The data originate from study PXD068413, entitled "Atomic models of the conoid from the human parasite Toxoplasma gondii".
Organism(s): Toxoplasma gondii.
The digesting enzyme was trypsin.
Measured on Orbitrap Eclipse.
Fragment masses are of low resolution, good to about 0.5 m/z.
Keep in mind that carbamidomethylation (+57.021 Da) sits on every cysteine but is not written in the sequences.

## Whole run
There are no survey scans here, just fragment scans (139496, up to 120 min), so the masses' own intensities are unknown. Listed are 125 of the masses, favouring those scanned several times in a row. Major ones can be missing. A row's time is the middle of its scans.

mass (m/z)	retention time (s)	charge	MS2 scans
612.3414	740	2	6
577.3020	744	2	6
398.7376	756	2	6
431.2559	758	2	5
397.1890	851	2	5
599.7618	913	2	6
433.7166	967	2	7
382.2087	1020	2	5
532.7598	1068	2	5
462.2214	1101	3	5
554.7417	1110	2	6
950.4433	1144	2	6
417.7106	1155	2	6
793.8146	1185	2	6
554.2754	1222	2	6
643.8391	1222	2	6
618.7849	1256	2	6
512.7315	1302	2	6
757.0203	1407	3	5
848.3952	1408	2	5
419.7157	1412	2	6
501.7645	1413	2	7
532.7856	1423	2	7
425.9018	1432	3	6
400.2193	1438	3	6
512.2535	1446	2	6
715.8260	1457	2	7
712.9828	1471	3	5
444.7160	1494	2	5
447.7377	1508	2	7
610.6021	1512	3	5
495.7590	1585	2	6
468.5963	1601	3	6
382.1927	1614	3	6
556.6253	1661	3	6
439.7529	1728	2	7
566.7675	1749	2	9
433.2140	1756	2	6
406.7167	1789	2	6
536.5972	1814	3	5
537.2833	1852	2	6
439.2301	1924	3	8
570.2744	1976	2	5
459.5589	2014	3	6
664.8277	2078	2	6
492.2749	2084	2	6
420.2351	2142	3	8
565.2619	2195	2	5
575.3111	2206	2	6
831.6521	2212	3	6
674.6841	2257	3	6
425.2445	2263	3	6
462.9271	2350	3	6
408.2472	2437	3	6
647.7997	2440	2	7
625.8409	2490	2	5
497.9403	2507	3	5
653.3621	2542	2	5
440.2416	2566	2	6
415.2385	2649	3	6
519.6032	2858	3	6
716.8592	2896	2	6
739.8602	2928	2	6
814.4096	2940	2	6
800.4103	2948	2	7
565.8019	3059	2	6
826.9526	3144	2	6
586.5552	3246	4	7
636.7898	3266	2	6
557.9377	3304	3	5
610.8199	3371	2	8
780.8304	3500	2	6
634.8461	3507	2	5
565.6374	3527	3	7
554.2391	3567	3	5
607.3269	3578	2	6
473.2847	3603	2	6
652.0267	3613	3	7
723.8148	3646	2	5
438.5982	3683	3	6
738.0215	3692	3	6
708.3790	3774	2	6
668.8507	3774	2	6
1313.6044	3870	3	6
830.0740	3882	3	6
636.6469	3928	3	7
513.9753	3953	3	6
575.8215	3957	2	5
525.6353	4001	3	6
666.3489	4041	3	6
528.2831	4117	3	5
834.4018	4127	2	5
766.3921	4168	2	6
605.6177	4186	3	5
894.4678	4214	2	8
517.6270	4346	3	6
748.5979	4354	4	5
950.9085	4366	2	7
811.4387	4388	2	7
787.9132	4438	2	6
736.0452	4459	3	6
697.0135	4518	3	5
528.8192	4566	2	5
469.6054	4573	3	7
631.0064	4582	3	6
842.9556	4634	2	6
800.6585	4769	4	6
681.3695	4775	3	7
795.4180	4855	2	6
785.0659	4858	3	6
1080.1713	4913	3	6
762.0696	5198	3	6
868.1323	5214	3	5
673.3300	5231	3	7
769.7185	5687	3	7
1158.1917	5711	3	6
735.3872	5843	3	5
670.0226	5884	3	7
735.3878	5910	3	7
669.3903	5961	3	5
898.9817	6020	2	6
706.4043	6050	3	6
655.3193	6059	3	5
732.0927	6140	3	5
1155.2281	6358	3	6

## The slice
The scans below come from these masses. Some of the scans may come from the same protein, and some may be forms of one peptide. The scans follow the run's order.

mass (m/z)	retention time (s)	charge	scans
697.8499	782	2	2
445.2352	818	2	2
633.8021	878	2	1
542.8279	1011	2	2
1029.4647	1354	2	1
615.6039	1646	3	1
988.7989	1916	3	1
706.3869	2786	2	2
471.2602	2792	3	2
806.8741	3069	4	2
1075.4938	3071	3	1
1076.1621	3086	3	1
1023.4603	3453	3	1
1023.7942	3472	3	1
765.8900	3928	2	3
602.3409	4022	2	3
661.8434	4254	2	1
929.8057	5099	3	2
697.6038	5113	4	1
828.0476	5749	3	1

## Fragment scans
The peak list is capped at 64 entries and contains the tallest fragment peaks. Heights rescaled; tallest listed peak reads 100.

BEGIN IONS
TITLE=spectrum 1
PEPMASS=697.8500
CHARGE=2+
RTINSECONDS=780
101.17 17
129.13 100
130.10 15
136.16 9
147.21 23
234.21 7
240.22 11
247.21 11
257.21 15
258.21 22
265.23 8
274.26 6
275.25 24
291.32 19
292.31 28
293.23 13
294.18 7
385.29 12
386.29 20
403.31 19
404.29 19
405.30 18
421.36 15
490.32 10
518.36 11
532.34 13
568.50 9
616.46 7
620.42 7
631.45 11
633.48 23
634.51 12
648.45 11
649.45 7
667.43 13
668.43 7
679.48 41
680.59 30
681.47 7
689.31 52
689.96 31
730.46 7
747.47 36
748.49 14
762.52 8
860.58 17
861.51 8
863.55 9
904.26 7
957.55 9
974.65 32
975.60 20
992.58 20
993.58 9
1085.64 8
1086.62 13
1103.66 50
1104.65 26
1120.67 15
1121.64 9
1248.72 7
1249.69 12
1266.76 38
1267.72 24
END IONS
Peptide candidates: {"KYENLNTEQQK": 0.99}
Source protein: Toxofilin (toxofilin, Q9NG25)
Peak assignments: 129.13 = y1-H2O, 689.31 = prec-H2O++, 1103.66 = y9, 1266.76 = y10, 747.47 = y6, 974.65 = y8, 292.31 = b2, 1104.65 = y9 13C, 1267.72 = y10 13C, 275.25 = y2 or b2-NH3, 147.21 = y1, 633.48 = y5, 258.21 = y2-NH3, 386.29 = y3-NH3, 992.58 = b8, 404.29 = b3-NH3, 403.31 = y3 or b3-H2O, 101.17 = a1, 860.58 = y7, 421.36 = b3, 257.21 = y2-H2O, 1120.67 = b9, 748.49 = y6 13C, 1086.62 = y9-NH3, 532.34 = y4, 1249.69 = y10-NH3, 385.29 = y3-H2O, 634.51 = y5 13C, 648.45 = b5, 518.36 = b4-NH3, 631.45 = b5-NH3, 957.55 = y8-NH3, 1121.64 = b9 13C, 993.58 = b8 13C, 136.16 = Imm-Y, 863.55 = b7, 762.52 = b6, 861.51 = y7 13C, 1085.64 = y9-H2O, 730.46 = y6-NH3, 616.46 = y5-NH3, 620.42 = a5, 274.26 = b2-H2O

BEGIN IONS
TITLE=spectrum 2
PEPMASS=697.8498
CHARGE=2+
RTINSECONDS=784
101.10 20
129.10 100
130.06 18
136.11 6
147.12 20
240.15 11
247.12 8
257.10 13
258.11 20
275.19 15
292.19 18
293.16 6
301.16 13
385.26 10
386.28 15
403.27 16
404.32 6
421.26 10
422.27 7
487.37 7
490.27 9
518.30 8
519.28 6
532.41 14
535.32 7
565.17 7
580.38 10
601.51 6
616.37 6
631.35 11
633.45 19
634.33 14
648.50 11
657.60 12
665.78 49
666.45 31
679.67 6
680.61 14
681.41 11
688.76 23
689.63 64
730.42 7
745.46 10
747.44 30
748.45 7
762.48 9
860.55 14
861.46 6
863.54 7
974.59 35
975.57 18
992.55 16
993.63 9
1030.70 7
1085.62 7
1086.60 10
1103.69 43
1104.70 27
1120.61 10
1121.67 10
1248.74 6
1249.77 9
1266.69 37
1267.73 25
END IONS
Same precursor as scan 1 and at about the same time. The peaks in common include that scan's y1, y4, y5, y6, y7, y8, y9 and y10.
Peptide candidates: {"KYENLNTEQQK": 0.99}
Source protein: Toxofilin (toxofilin, Q9NG25)
Peak assignments: 129.10 = y1-H2O, 1103.69 = y9, 1266.69 = y10, 974.59 = y8, 747.44 = y6, 1104.70 = y9 13C, 1267.73 = y10 13C, 688.76 = prec-H2O++, 101.10 = a1, 147.12 = y1, 633.45 = y5, 292.19 = b2, 403.27 = y3 or b3-H2O, 992.55 = b8, 386.28 = y3-NH3, 275.19 = b2-NH3 or y2, 860.55 = y7, 532.41 = y4, 648.50 = b5, 631.35 = b5-NH3, 421.26 = b3, 385.26 = y3-H2O, 1120.61 = b9, 745.46 = b6-NH3, 1086.60 = y9-NH3, 993.63 = b8 13C, 762.48 = b6, 518.30 = b4-NH3, 1085.62 = y9-H2O, 730.42 = y6-NH3, 748.45 = y6 13C, 863.54 = b7, 535.32 = b4, 861.46 = y7 13C, 136.11 = Imm-Y, 616.37 = y5-NH3

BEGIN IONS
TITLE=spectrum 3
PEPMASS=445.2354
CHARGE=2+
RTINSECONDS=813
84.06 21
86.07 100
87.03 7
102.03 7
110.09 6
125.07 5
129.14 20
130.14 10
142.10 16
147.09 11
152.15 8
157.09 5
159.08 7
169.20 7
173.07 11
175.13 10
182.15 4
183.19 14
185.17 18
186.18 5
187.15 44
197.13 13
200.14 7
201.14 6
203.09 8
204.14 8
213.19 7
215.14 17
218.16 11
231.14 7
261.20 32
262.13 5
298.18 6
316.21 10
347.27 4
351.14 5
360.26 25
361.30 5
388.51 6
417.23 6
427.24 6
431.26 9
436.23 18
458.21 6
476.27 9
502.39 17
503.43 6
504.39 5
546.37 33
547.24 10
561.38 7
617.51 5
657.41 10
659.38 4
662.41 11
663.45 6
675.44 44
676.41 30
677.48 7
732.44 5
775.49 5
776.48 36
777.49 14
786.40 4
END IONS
Peptide candidates: {"LTEGEVGGK": 0.99}
Source protein: Uncharacterized protein (TGME49_293360, A0A125YR47)
Peak assignments: 187.15 = a2, 675.44 = y7, 776.48 = y8, 546.37 = y6, 261.20 = y3, 360.26 = y4, 129.14 = y1-H2O, 436.23 = prec-H2O++, 215.14 = b2, 777.49 = y8 13C, 197.13 = b2-H2O, 147.09 = y1, 316.21 = a3, 547.24 = y6 13C, 204.14 = y2, 361.30 = y4 13C

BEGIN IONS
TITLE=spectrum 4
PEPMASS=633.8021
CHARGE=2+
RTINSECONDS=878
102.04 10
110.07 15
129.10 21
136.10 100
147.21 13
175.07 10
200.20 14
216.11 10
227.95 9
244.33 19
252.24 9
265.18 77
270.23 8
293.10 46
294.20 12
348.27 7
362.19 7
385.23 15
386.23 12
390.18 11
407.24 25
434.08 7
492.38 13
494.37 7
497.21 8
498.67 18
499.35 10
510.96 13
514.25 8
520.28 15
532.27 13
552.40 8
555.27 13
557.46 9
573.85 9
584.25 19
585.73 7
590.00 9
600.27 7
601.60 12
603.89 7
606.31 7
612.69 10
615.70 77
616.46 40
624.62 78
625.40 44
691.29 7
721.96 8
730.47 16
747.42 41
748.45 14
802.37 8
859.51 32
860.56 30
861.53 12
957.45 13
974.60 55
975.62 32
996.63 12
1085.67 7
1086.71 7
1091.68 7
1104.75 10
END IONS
Against scan 2, this peptide measures about 128.10 Da lighter. The peaks in common include scan 2's y1, y4, y6, y7 and y8. Moved by the same mass: scan 2's b3 to 293.10 (b2 here), b4 to 407.24 (b3 here), b5 to 520.28 (b4 here).
Peptide candidates: {"YENLNTEQQK": 0.99}
Source protein: Toxofilin (toxofilin, Q9NG25)
Peak assignments: 624.62 = prec-H2O++, 265.18 = a2, 974.60 = y8, 293.10 = b2, 747.42 = y6, 975.62 = y8 13C, 860.56 = y7, 407.24 = b3, 385.23 = y3-H2O, 520.28 = b4, 748.45 = y6 13C, 532.27 = y4, 492.38 = a4, 147.21 = y1, 861.53 = y7 13C, 390.18 = b3-NH3, 514.25 = y4-H2O, 552.40 = y9++, 606.31 = a5, 1085.67 = y9-H2O

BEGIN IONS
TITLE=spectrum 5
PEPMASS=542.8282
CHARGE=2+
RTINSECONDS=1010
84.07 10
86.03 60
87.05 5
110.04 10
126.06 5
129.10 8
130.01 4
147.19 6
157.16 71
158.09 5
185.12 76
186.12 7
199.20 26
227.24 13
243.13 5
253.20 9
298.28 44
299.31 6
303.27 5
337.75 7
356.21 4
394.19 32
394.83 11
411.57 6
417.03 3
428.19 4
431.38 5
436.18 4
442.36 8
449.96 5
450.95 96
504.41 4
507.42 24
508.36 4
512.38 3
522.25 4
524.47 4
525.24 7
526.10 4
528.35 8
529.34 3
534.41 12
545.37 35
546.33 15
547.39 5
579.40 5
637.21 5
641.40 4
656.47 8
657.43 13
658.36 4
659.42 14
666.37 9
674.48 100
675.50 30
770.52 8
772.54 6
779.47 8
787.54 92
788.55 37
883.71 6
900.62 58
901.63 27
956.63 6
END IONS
Peptide candidates: {"ALLIENQRK": 0.99}
Source protein: Toxofilin (toxofilin, Q9NG25)
Peak assignments: 674.48 = y5, 450.95 = y7++, 787.54 = y6, 185.12 = b2, 157.16 = a2, 86.03 = Imm-L/I, 900.62 = y7, 298.28 = b3, 788.55 = y6 13C, 545.37 = y4, 394.19 = y6++, 675.50 = y5 13C, 901.63 = y7 13C, 507.42 = y8++, 546.33 = y4 13C, 657.43 = y5-NH3, 129.10 = y1-H2O, 770.52 = y6-NH3, 528.35 = y4-NH3, 656.47 = y5-H2O, 337.75 = y5++, 147.19 = y1, 431.38 = y3, 303.27 = y2, 658.36 = y5-NH3 13C, 529.34 = y4-NH3 13C, 512.38 = a5

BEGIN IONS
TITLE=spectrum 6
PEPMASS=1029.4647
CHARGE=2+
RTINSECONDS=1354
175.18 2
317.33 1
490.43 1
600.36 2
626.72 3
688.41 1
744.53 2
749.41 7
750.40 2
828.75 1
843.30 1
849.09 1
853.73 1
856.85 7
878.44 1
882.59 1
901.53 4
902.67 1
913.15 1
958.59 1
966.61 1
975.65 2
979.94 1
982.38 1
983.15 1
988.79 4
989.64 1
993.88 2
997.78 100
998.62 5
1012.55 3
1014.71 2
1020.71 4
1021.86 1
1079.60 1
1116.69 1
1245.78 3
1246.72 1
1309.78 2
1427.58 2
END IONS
Peptide candidates: {"GRFESGDEGTSTM(ox)SPSVAAR": 0.90}
Source protein: Toxofilin (toxofilin, Q9NG25)
Peak assignments: 749.41 = b7, 1020.71 = prec-H2O++, 750.40 = b7 13C

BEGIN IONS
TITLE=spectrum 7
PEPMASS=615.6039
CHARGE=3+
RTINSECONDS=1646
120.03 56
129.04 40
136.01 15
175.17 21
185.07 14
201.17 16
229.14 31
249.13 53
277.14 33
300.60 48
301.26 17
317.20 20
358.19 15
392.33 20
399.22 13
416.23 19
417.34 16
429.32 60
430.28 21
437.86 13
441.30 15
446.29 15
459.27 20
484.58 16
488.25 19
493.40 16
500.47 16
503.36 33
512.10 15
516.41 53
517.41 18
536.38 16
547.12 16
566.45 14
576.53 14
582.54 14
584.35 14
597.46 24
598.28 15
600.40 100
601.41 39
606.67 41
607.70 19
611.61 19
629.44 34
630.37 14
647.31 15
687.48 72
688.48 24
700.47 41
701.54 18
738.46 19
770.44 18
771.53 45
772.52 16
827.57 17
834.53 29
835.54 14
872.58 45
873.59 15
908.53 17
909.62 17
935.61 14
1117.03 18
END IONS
Peptide candidates: {"FESGDEGTSTM(ox)SPSVAAR": 0.99}
Source protein: Toxofilin (toxofilin, Q9NG25)
Peak assignments: 600.40 = y6, 687.48 = y7, 120.03 = Imm-F, 249.13 = a2, 601.41 = y6 13C, 503.36 = y5, 277.14 = b2, 229.14 = y2-NH3, 834.53 = y8, 688.48 = y7 13C, 175.17 = y1, 317.20 = y3, 416.23 = y4, 536.38 = b5, 512.10 = y10++, 647.31 = b6-H2O, 935.61 = y9, 835.54 = y8 13C

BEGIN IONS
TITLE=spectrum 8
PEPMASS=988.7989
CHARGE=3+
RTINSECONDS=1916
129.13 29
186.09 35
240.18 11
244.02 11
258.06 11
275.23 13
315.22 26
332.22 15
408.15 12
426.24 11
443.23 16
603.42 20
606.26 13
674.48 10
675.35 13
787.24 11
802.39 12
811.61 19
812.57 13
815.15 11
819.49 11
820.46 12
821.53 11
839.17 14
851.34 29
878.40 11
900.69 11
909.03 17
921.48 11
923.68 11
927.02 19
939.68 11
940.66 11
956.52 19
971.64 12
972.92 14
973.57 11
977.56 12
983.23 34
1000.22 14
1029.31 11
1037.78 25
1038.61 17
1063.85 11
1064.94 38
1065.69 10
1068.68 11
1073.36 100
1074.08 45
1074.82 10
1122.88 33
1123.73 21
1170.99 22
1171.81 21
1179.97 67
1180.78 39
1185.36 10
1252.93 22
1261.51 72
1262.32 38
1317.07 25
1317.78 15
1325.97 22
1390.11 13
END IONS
Peptide candidates: {"ANEQYNVAEEDKN(deam)FNEEQHASQLKK": 0.45, "ANEQYNVAEEDKNFN(deam)EEQHASQLKK": 0.25, "ANEQYNVAEEDKNFNEEQHASQLKK isolated at M+1": 0.15}
Deamidation and a 13C precursor both add about 1 Da.
Source protein: Toxofilin (toxofilin, Q9NG25)
Peak assignments (first sequence): 1073.36 = y18++, 1261.51 = y21++, 1179.97 = y20++, 186.09 = b2, 983.23 = prec-H2O+++, 1122.88 = y19++, 851.34 = y14++, 129.13 = y1-H2O, 315.22 = b3, 1325.97 = y22++, 603.42 = y5, 811.61 = y7, 909.03 = y15++, 443.23 = b4, 275.23 = y2, 1390.11 = y23++, 812.57 = y7 13C, 606.26 = b5, 802.39 = b7-NH3, 426.24 = b4-NH3, 787.24 = y20+++ or y13++, 819.49 = b7, 1068.68 = y9, 939.68 = y8, 973.57 = y16++, 674.48 = y6

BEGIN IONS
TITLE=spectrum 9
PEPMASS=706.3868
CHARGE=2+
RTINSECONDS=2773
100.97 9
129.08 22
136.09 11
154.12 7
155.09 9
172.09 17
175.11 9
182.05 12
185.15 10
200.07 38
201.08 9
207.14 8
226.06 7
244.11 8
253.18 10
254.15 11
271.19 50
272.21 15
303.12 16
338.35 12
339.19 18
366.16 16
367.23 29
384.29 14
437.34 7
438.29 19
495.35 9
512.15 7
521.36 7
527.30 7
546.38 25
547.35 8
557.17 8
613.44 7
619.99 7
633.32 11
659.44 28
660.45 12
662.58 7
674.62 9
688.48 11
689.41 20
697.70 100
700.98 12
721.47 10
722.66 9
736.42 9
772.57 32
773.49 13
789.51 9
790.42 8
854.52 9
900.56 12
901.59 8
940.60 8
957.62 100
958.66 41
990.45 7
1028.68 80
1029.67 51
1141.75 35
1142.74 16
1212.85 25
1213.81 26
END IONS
Peptide candidates: {"QAALAGQILNEQR": 0.99}
Source protein: Toxofilin (toxofilin, Q9NG25)
Peak assignments: 697.70 = prec-H2O++, 957.62 = y8, 1028.68 = y9, 1029.67 = y9 13C, 271.19 = b3, 958.66 = y8 13C, 200.07 = b2, 1141.75 = y10, 772.57 = y6, 367.23 = b4-NH3, 659.44 = y5, 546.38 = y4, 1212.85 = y11, 438.29 = b5-NH3, 172.09 = a2, 1142.74 = y10 13C, 384.29 = b4, 773.49 = y6 13C, 900.56 = y7, 660.45 = y5 13C, 254.15 = b3-NH3, 253.18 = b3-H2O, 175.11 = y1, 736.42 = b8-NH3, 495.35 = b6-NH3, 901.59 = y7 13C, 940.60 = y8-NH3, 547.35 = y4 13C, 437.34 = b5-H2O

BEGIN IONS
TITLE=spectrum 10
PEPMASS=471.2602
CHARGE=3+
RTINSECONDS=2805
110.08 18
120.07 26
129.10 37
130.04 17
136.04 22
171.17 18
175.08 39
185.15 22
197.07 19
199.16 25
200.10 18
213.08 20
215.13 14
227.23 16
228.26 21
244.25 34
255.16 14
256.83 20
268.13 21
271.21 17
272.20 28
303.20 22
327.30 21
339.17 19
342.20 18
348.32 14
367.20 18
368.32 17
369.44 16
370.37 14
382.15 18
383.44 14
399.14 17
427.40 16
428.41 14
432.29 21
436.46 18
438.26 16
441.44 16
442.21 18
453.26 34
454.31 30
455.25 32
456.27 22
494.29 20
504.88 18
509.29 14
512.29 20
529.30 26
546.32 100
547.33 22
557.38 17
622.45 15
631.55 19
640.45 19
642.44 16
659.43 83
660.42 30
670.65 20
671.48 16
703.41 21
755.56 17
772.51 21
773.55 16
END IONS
The same neutral mass as scan 9, at another charge. Recurring here: scan 9's b3, y1, y4, y5 and y6.
Peptide candidates: {"QAALAGQILNEQR": 0.99}
Source protein: Toxofilin (toxofilin, Q9NG25)
Peak assignments: 546.32 = y4, 659.43 = y5, 175.08 = y1, 455.25 = b5, 660.42 = y5 13C, 529.30 = y4-NH3, 303.20 = y2, 547.33 = y4 13C, 432.29 = y3, 772.51 = y6, 256.83 = b6++, 512.29 = b6, 494.29 = b6-H2O, 640.45 = b7, 367.20 = b4-NH3, 271.21 = b3, 438.26 = b5-NH3

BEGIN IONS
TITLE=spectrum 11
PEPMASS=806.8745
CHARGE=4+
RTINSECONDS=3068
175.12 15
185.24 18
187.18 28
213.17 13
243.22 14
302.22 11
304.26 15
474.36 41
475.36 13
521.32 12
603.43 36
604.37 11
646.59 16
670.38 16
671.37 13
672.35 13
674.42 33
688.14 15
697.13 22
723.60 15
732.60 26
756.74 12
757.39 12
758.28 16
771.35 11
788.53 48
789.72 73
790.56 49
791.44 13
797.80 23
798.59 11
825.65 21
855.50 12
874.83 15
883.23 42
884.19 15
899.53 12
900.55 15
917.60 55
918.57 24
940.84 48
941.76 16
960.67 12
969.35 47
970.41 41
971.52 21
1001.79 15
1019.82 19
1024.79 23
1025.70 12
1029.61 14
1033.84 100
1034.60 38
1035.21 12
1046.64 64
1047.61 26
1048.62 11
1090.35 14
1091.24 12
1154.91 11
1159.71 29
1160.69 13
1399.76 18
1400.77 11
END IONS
Peptide candidates: {"RFQM(ox)KPEVTGTTADADDGELEENAEGLER": 0.99}
Source protein: Uncharacterized protein (TGME49_293360, A0A125YR47)
Peak assignments: 1033.84 = b19++, 789.72 = b14++, 1046.64 = y9, 917.60 = y8, 788.53 = y7, 940.84 = b17++, 969.35 = b18++, 883.23 = b16++, 474.36 = y4, 603.43 = y5, 674.42 = y6, 1159.71 = y10, 732.60 = b13++, 1047.61 = y9 13C, 918.57 = y8 13C, 1024.79 = b19-H2O++, 697.13 = b12++, 825.65 = b15++, 646.59 = b11++ or b18+++, 175.12 = y1, 304.26 = y2 or b2, 900.55 = y8-NH3, 1029.61 = y9-NH3, 1090.35 = b20++, 1160.69 = y10 13C, 475.36 = y4 13C, 899.53 = y8-H2O, 1154.91 = b21++, 604.37 = y5 13C

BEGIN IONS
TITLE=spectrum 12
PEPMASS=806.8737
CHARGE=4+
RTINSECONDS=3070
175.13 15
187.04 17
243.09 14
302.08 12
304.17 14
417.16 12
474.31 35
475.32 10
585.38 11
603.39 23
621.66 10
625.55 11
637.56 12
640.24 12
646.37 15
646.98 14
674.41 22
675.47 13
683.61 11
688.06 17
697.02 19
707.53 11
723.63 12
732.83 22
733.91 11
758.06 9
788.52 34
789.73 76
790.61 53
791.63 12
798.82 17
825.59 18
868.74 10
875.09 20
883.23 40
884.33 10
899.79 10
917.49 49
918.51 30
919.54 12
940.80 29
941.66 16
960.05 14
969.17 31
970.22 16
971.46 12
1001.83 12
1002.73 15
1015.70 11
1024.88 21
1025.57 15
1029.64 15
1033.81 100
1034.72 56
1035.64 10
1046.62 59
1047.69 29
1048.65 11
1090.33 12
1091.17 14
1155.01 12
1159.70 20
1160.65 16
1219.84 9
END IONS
The same precursor as scan 11 and at about the same time. The peaks in common include scan 11's b19++, b20++, y1, y4, y5, y6, y8 and y10.
Peptide candidates: {"RFQM(ox)KPEVTGTTADADDGELEENAEGLER": 0.99}
Source protein: Uncharacterized protein (TGME49_293360, A0A125YR47)
Peak assignments: 1033.81 = b19++, 789.73 = b14++, 1046.62 = y9 or y20++, 917.49 = y8, 883.23 = b16++, 474.31 = y4, 788.52 = y7 or y14++, 969.17 = b18++, 918.51 = y8 13C, 940.80 = b17++, 603.39 = y5, 674.41 = y6, 1159.70 = y10, 697.02 = b12++, 825.59 = b15++, 1160.65 = y10 13C, 646.37 = b11++ or b18+++, 175.13 = y1, 304.17 = y2 or b2, 960.05 = b18-H2O++, 1090.33 = b20++, 707.53 = b5, 585.38 = y5-H2O, 475.32 = y4 13C

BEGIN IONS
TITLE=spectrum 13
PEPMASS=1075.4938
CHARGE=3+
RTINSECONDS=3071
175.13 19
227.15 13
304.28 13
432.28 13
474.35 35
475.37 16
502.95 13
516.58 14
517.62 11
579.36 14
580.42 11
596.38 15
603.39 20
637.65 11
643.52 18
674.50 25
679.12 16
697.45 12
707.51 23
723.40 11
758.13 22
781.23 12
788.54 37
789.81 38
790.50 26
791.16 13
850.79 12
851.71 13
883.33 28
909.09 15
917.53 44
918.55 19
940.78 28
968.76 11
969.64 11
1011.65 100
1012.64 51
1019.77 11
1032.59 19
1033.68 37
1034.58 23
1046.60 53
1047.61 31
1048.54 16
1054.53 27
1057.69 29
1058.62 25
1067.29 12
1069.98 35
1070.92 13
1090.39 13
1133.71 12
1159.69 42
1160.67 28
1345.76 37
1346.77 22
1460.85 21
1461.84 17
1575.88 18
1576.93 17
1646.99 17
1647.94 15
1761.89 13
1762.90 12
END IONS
Same neutral mass as scan 12, in a different charge state and at about the same time. The peaks in common include scan 12's b19++, b20++, y1, y4, y5, y6, y8 and y10.
Peptide candidates: {"RFQM(ox)KPEVTGTTADADDGELEENAEGLER": 0.99}
Source protein: Uncharacterized protein (TGME49_293360, A0A125YR47)
Peak assignments: 1046.60 = y9, 917.53 = y8, 1159.69 = y10, 789.81 = b14++, 1033.68 = b19++, 788.54 = y7, 1345.76 = y12, 1069.98 = prec-H2O+++, 474.35 = y4, 1047.61 = y9 13C, 883.33 = b16++, 1160.67 = y10 13C, 940.78 = b17++, 674.50 = y6, 707.51 = b5, 1346.77 = y12 13C, 1460.85 = y13, 603.39 = y5, 918.55 = y8 13C, 175.13 = y1, 1032.59 = b8, 1575.88 = y14, 1576.93 = y14 13C, 1461.84 = y13 13C, 579.36 = b4, 304.28 = y2 or b2, 432.28 = b3, 1090.39 = b20++, 1761.89 = y16, 1762.90 = y16 13C, 781.23 = b14-H2O++, 1133.71 = b9

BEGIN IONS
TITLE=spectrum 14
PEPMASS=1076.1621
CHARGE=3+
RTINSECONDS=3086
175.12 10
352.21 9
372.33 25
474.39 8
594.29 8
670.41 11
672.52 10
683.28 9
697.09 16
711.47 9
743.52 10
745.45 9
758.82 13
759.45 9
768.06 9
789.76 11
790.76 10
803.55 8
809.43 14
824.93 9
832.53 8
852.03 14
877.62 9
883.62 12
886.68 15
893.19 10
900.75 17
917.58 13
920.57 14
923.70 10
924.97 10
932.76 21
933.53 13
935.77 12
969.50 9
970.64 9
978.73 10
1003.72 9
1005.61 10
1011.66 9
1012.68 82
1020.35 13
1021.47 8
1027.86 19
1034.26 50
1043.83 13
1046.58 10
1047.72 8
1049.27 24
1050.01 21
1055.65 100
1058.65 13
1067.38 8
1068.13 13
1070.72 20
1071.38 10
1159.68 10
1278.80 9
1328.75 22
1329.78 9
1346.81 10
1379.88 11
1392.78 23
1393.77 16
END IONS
Peptide candidates: {"RFQM(ox)KPEVTGTTADADDGELEENAEGLER isolated at M+2": 0.90}
Source protein: Uncharacterized protein (TGME49_293360, A0A125YR47)
Peak assignments: 1392.78 = b12, 1328.75 = y12-NH3, 697.09 = b12++, 1393.77 = b12 13C, 917.58 = y8, 1046.58 = y9 or y20++, 1159.68 = y10, 175.12 = y1, 1329.78 = y12-NH3 13C, 474.39 = y4

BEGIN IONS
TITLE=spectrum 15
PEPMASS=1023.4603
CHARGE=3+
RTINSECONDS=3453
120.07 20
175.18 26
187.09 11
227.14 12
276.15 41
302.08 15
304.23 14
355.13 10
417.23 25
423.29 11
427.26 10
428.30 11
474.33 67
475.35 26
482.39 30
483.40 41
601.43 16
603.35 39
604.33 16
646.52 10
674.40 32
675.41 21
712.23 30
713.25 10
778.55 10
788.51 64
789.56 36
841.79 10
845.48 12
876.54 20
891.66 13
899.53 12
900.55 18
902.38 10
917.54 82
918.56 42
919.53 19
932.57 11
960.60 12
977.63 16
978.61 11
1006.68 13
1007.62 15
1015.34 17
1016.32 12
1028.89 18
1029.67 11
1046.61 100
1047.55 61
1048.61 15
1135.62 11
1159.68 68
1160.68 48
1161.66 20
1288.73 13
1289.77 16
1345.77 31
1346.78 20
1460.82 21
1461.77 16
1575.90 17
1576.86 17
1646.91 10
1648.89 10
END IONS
Compared with scan 13, the neutral mass is about 156.10 Da lighter. Recurring here: scan 13's y6, y7, y8, y9, y10, y12, y13 and y14. Moved by the same mass, divided by the ion's charge: scan 13's b4 to 423.29 (b3 here), b8 to 876.54 (b7 here), b9 to 977.63 (b8 here), b14++ to 712.23 (b13++ here).
Peptide candidates: {"FQM(ox)KPEVTGTTADADDGELEENAEGLER": 0.99}
Source protein: Uncharacterized protein (TGME49_293360, A0A125YR47)
Peak assignments: 1046.61 = y9, 917.54 = y8, 1159.68 = y10, 474.33 = y4, 788.51 = y7, 1047.55 = y9 13C, 1160.68 = y10 13C, 918.56 = y8 13C, 276.15 = b2 or b4++, 603.35 = y5, 789.56 = y7 13C, 674.40 = y6, 1345.77 = y12, 712.23 = b13++, 475.35 = y4 13C, 175.18 = y1, 417.23 = y3, 1460.82 = y13, 876.54 = b7, 1346.78 = y12 13C, 900.55 = y8-NH3, 1575.90 = y14, 1576.86 = y14 13C, 604.33 = y5 13C, 1461.77 = y13 13C, 977.63 = b8, 304.23 = y2, 1288.73 = y11, 899.53 = y8-H2O, 960.60 = b8-NH3, 978.61 = b8 13C, 1135.62 = b10, 423.29 = b3, 1646.91 = y15

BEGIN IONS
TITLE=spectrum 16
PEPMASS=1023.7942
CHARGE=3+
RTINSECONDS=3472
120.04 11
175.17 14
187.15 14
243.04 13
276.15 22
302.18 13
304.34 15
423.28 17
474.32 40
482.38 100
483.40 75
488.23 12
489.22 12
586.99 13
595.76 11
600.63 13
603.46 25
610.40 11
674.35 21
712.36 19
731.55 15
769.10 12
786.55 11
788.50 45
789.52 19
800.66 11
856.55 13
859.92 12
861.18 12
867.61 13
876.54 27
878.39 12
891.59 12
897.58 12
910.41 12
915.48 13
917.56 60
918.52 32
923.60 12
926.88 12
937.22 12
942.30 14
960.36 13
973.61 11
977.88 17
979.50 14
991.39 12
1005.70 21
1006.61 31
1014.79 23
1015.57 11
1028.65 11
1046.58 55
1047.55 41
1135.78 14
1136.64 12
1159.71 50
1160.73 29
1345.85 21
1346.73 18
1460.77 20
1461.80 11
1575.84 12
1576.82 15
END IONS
Peptide candidates: {"FQM(ox)KPEVTGTTADADDGELEENAEGLER isolated at M+1": 0.99}
Source protein: Uncharacterized protein (TGME49_293360, A0A125YR47)
Peak assignments: 917.56 = y8, 1046.58 = y9, 1159.71 = y10, 788.50 = y7, 1047.55 = y9 13C, 474.32 = y4, 918.52 = y8 13C, 1006.61 = a9, 1160.73 = y10 13C, 876.54 = b7, 603.46 = y5, 276.15 = b2 or b4++, 674.35 = y6, 1345.85 = y12, 1460.77 = y13, 789.52 = y7 13C, 1346.73 = y12 13C, 423.28 = b3, 304.34 = y2, 1576.82 = y14 13C, 1135.78 = b10, 175.17 = y1, 1575.84 = y14, 1136.64 = b10 13C, 1028.65 = y9-H2O, 1461.80 = y13 13C

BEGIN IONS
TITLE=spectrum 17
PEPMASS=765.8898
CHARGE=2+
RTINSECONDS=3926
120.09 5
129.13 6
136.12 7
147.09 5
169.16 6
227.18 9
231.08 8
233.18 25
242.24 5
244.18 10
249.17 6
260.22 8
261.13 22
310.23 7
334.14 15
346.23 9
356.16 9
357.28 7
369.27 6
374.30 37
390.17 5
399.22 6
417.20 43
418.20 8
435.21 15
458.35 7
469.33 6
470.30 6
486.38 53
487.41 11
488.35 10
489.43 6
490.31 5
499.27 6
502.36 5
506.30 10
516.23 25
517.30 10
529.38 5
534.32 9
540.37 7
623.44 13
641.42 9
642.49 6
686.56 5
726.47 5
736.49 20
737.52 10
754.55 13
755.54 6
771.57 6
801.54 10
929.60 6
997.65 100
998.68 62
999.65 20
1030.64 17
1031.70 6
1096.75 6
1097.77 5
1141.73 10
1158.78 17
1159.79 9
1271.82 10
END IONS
Peptide candidates: {"ADM(ox)TVPEELATLPK": 0.99}
Source protein: Uncharacterized protein (TGME49_293360, A0A125YR47)
Peak assignments: 997.65 = y9, 998.68 = y9 13C, 417.20 = b4-H2O, 516.23 = b5-H2O, 334.14 = b3, 435.21 = b4, 754.55 = y7-NH3, 506.30 = a5, 244.18 = y2, 517.30 = b5-H2O 13C, 534.32 = b5, 227.18 = y2-NH3, 418.20 = b4-H2O 13C, 458.35 = y4, 129.13 = y1-H2O, 1096.75 = y10, 169.16 = b2-H2O, 499.27 = y9++, 755.54 = y7-NH3 13C, 771.57 = y7, 147.09 = y1, 1097.77 = y10 13C, 529.38 = y5

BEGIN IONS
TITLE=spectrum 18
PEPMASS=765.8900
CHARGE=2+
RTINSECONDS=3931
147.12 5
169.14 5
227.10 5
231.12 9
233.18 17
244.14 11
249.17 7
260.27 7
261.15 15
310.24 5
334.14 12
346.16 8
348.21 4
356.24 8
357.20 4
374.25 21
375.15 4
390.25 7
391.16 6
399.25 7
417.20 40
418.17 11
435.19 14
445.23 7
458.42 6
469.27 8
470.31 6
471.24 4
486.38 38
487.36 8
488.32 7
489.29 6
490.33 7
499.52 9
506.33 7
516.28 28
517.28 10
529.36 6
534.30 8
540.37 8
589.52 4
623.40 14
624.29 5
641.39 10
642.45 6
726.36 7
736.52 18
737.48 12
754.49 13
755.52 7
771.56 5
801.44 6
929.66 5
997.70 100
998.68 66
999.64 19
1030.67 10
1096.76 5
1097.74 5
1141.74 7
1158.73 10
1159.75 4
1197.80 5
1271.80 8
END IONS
Same precursor as scan 17 and at about the same time. Recurring here: that scan's y1, y2, y4, y5, y7, y9, y9++ and y10.
Peptide candidates: {"ADM(ox)TVPEELATLPK": 0.99}
Source protein: Uncharacterized protein (TGME49_293360, A0A125YR47)
Peak assignments: 997.70 = y9, 998.68 = y9 13C, 417.20 = b4-H2O, 516.28 = b5-H2O, 435.19 = b4, 754.49 = y7-NH3, 334.14 = b3, 244.14 = y2, 418.17 = b4-H2O 13C, 517.28 = b5-H2O 13C, 499.52 = y9++, 534.30 = b5, 506.33 = a5, 755.52 = y7-NH3 13C, 642.45 = y6, 458.42 = y4, 529.36 = y5, 227.10 = y2-NH3, 1197.80 = y11, 147.12 = y1, 1096.76 = y10, 771.56 = y7, 169.14 = b2-H2O

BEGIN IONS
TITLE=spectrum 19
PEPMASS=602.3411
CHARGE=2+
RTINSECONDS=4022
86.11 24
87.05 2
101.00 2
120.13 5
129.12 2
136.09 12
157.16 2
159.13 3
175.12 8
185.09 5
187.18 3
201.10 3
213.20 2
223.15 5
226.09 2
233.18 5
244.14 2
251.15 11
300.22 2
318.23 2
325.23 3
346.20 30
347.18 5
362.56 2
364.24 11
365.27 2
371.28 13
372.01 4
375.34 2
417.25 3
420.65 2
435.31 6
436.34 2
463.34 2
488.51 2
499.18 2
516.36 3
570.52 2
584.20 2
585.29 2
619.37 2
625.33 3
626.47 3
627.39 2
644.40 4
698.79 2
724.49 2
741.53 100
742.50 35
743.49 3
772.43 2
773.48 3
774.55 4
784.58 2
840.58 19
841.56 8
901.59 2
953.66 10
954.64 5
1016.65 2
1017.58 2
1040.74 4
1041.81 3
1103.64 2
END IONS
Peptide candidates: {"YSIVPQVLER": 0.99}
Source protein: Uncharacterized protein (TGME49_293360, A0A125YR47)
Peak assignments: 741.53 = y6, 742.50 = y6 13C, 346.20 = b3-H2O, 86.11 = Imm-L/I, 840.58 = y7, 371.28 = y6++, 251.15 = b2, 364.24 = b3, 953.66 = y8, 175.12 = y1, 841.56 = y7 13C, 435.31 = a4, 223.15 = a2, 954.64 = y8 13C, 233.18 = b2-H2O, 1040.74 = y9, 644.40 = y5, 1041.81 = y9 13C, 626.47 = y5-H2O, 417.25 = y3, 516.36 = y4, 724.49 = y6-NH3, 463.34 = b4, 365.27 = b3 13C

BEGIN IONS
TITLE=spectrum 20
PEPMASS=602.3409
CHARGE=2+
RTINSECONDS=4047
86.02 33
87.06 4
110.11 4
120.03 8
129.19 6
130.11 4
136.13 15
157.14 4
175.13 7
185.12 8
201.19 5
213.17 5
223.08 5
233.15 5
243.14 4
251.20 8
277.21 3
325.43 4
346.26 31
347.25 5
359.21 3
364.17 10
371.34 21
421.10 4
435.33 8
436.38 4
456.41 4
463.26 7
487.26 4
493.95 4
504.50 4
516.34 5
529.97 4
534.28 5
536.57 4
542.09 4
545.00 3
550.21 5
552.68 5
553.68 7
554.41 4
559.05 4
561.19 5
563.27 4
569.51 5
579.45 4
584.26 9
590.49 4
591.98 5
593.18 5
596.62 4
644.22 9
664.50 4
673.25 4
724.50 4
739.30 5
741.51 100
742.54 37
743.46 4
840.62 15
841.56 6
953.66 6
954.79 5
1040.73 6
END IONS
The same precursor as scan 19 and at about the same time. The peaks in common include scan 19's y1, y4, y5, y6, y6++, y7, y8 and y9.
Peptide candidates: {"YSIVPQVLER": 0.99}
Source protein: Uncharacterized protein (TGME49_293360, A0A125YR47)
Peak assignments: 741.51 = y6, 742.54 = y6 13C, 86.02 = Imm-L/I, 346.26 = b3-H2O, 371.34 = y6++, 840.62 = y7, 364.17 = b3, 644.22 = y5, 251.20 = b2, 435.33 = a4, 175.13 = y1, 463.26 = b4, 1040.73 = y9, 953.66 = y8, 841.56 = y7 13C, 223.08 = a2, 233.15 = b2-H2O, 516.34 = y4, 157.14 = y1-H2O, 724.50 = y6-NH3

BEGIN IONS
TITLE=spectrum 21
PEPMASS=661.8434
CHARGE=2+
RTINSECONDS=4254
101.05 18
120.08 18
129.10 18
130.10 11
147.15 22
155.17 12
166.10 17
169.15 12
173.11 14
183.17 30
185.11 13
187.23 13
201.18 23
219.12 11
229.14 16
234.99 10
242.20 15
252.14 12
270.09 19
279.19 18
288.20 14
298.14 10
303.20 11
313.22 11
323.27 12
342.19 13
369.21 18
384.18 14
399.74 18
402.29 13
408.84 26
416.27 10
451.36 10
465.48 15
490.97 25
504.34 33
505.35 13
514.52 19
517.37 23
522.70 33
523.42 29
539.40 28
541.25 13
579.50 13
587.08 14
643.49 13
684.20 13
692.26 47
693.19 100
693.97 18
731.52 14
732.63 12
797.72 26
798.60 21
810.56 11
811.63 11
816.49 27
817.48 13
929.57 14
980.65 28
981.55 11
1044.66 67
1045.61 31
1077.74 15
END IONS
Peptide candidates: {"SM(ox)LRPSQIDLF": 0.75}
Source protein: Uncharacterized protein (TGME49_293360, A0A125YR47), if the peptide is right
Peak assignments: 1044.66 = b9, 504.34 = b4, 522.70 = b9++, 1045.61 = b9 13C, 816.49 = b7, 279.19 = y2, 120.08 = Imm-F, 166.10 = y1, 929.57 = b8, 817.48 = b7 13C, 505.35 = b4 13C, 234.99 = b2

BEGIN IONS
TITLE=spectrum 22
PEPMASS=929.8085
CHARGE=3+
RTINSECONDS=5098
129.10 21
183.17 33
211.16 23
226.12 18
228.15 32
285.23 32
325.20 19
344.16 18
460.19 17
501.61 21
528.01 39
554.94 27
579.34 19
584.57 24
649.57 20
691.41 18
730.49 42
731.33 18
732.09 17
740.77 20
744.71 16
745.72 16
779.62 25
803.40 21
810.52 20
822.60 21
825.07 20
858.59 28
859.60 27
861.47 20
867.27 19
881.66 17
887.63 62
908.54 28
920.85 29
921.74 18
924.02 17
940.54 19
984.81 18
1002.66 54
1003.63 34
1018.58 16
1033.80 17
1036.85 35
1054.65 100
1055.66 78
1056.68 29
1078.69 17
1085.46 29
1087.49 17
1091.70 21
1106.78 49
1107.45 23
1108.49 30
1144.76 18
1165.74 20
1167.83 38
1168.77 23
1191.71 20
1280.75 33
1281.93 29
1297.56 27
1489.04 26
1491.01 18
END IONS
Peptide candidates: {"AGPAYM(ox)DFDAAGNPILIPVKPEDLEK": 0.90}
Source protein: Uncharacterized protein (TGME49_293360, A0A125YR47)
Peak assignments: 1054.65 = y9, 1055.66 = y9 13C, 730.49 = y6, 528.01 = y9++, 1167.83 = y10, 1280.75 = y11, 1108.49 = b11-H2O, 858.59 = y7, 1297.56 = b13, 584.57 = y10++, 1168.77 = y10 13C, 822.60 = y15-H2O++, 129.10 = b2, 803.40 = y14++, 649.57 = b13++, 867.27 = y16++, 940.54 = y8-NH3, 579.34 = a6, 226.12 = b3, 1491.01 = y13, 731.33 = y6 13C, 460.19 = b5, 1033.80 = y19++, 924.02 = prec-H2O+++

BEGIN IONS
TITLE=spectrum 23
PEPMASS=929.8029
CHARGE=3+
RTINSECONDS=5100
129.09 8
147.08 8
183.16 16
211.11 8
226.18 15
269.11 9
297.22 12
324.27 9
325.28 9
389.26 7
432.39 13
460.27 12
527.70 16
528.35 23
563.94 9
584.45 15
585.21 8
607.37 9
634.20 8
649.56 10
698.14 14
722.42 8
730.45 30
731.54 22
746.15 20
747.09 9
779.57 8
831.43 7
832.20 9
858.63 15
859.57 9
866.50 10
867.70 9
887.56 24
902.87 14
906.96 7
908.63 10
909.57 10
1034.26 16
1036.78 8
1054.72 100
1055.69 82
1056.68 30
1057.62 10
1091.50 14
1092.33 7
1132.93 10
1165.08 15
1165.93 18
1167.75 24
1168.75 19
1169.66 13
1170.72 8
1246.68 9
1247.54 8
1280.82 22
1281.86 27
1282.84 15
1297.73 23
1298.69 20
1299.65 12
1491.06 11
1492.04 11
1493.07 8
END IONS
Same precursor as scan 22 and at about the same time. Shared peaks include that scan's b13, b13++, y6, y9, y10, y10++, y11 and y13.
Peptide candidates: {"AGPAYM(ox)DFDAAGNPILIPVKPEDLEK": 0.99}
Source protein: Uncharacterized protein (TGME49_293360, A0A125YR47)
Peak assignments: 1054.72 = y9, 1055.69 = y9 13C, 730.45 = y6, 1281.86 = y23++, 1167.75 = y10, 887.56 = y24+++, 1297.73 = b13, 1280.82 = y11, 746.15 = y13++, 1298.69 = b13 13C, 1168.75 = y10 13C, 1165.08 = y21++, 226.18 = b3, 858.63 = y7 or b17-H2O++, 584.45 = y10++, 902.87 = y17++, 698.14 = b14++, 1091.50 = y20++, 297.22 = b4, 460.27 = b5, 1491.06 = y13, 1492.04 = y13 13C, 649.56 = b13++, 563.94 = b11++, 607.37 = b6, 722.42 = b7, 129.09 = b2, 147.08 = y1, 906.96 = b18-H2O++, 389.26 = y3

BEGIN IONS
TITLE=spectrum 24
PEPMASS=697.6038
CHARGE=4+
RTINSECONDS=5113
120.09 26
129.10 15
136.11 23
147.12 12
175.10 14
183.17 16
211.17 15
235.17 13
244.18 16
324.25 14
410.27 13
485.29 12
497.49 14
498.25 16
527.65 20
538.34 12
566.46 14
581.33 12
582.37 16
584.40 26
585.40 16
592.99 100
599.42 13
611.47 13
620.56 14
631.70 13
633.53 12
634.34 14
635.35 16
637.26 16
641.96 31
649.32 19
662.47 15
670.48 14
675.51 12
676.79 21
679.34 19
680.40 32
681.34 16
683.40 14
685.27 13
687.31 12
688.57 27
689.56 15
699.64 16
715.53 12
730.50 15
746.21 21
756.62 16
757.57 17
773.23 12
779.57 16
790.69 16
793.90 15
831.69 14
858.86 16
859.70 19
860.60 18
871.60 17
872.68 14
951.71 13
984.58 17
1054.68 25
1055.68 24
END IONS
The same neutral mass as scan 23, in a different charge state and at about the same time. Recurring here: that scan's y1, y6, y9 and y13++.
Peptide candidates: {"AGPAYM(ox)DFDAAGNPILIPVKPEDLEK": 0.90}
Source protein: Uncharacterized protein (TGME49_293360, A0A125YR47)
Peak assignments: 120.09 = Imm-F, 1054.68 = y9, 136.11 = Imm-Y, 746.21 = y13++, 984.58 = b9, 730.50 = y6, 633.53 = y5, 147.12 = y1

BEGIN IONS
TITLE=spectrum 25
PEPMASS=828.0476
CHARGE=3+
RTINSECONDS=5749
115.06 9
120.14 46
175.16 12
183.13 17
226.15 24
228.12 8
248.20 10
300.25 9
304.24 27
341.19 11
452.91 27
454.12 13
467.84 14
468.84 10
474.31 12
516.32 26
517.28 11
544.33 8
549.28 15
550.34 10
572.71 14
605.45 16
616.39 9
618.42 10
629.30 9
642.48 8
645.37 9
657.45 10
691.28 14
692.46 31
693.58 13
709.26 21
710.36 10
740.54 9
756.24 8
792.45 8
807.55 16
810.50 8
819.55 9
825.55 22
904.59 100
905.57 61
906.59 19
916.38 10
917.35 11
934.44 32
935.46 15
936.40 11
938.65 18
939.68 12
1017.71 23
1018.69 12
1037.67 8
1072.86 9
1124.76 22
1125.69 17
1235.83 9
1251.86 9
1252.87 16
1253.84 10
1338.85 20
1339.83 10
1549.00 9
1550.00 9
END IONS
Peptide candidates: {"CEDGSCPQPLSSFLPDSPFITK": 0.99}
Source protein: Uncharacterized protein (TGME49_293360, A0A125YR47)
Peak assignments: 904.59 = y8, 905.57 = y8 13C, 120.14 = Imm-F, 934.44 = b8, 692.46 = y6, 452.91 = y8++, 1017.71 = y9, 709.26 = b6, 1338.85 = y12, 807.55 = y7, 605.45 = y5, 935.46 = b8 13C, 549.28 = b5, 691.28 = b6-H2O, 693.58 = y6 13C, 1018.69 = y9 13C, 917.35 = b8-NH3, 916.38 = b8-H2O, 1339.83 = y12 13C, 710.36 = b6 13C, 248.20 = y2, 1550.00 = y14 13C, 1251.86 = y11, 616.39 = b11++, 1549.00 = y14

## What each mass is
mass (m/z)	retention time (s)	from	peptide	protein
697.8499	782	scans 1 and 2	KYENLNTEQQK	toxofilin
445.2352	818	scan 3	LTEGEVGGK	Uncharacterized protein (A0A125YR47)
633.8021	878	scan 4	YENLNTEQQK	toxofilin
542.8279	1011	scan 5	ALLIENQRK	toxofilin
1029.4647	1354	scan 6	GRFESGDEGTSTM(ox)SPSVAAR	toxofilin
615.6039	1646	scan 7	FESGDEGTSTM(ox)SPSVAAR	toxofilin
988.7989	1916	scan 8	ANEQYNVAEEDKN(deam)FNEEQHASQLKK (uncertain)	toxofilin
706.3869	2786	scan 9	QAALAGQILNEQR	toxofilin
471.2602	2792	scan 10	QAALAGQILNEQR	toxofilin
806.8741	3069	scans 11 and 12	RFQM(ox)KPEVTGTTADADDGELEENAEGLER	Uncharacterized protein (A0A125YR47)
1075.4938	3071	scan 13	RFQM(ox)KPEVTGTTADADDGELEENAEGLER	Uncharacterized protein (A0A125YR47)
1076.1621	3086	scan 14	RFQM(ox)KPEVTGTTADADDGELEENAEGLER isolated at M+2	Uncharacterized protein (A0A125YR47)
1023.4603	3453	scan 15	FQM(ox)KPEVTGTTADADDGELEENAEGLER	Uncharacterized protein (A0A125YR47)
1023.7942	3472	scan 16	FQM(ox)KPEVTGTTADADDGELEENAEGLER isolated at M+1	Uncharacterized protein (A0A125YR47)
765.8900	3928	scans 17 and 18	ADM(ox)TVPEELATLPK	Uncharacterized protein (A0A125YR47)
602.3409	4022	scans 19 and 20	YSIVPQVLER	Uncharacterized protein (A0A125YR47)
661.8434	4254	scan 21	SM(ox)LRPSQIDLF (uncertain)	Uncharacterized protein (A0A125YR47), if the peptide is right
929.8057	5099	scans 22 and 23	AGPAYM(ox)DFDAAGNPILIPVKPEDLEK	Uncharacterized protein (A0A125YR47)
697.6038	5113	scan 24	AGPAYM(ox)DFDAAGNPILIPVKPEDLEK	Uncharacterized protein (A0A125YR47)
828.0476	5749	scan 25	CEDGSCPQPLSSFLPDSPFITK	Uncharacterized protein (A0A125YR47)

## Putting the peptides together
- Scans 1, 2, 4, 5, 6, 7, 8, 9 and 10: 7 peptides of Toxofilin (toxofilin, Q9NG25). These scans cover residues 49-68, 126-136, 154-162, 184-196 and 214-238 of its 245 residues.
- Scans 3, 11, 12, 13, 14, 15, 16, 17, 18, 19, 20, 22, 23, 24 and 25: 7 peptides of Uncharacterized protein (TGME49_293360, A0A125YR47). These scans cover residues 14-22, 50-75, 82-110, 169-190 and 203-226 of its 243 residues. Scan 21 may belong here too.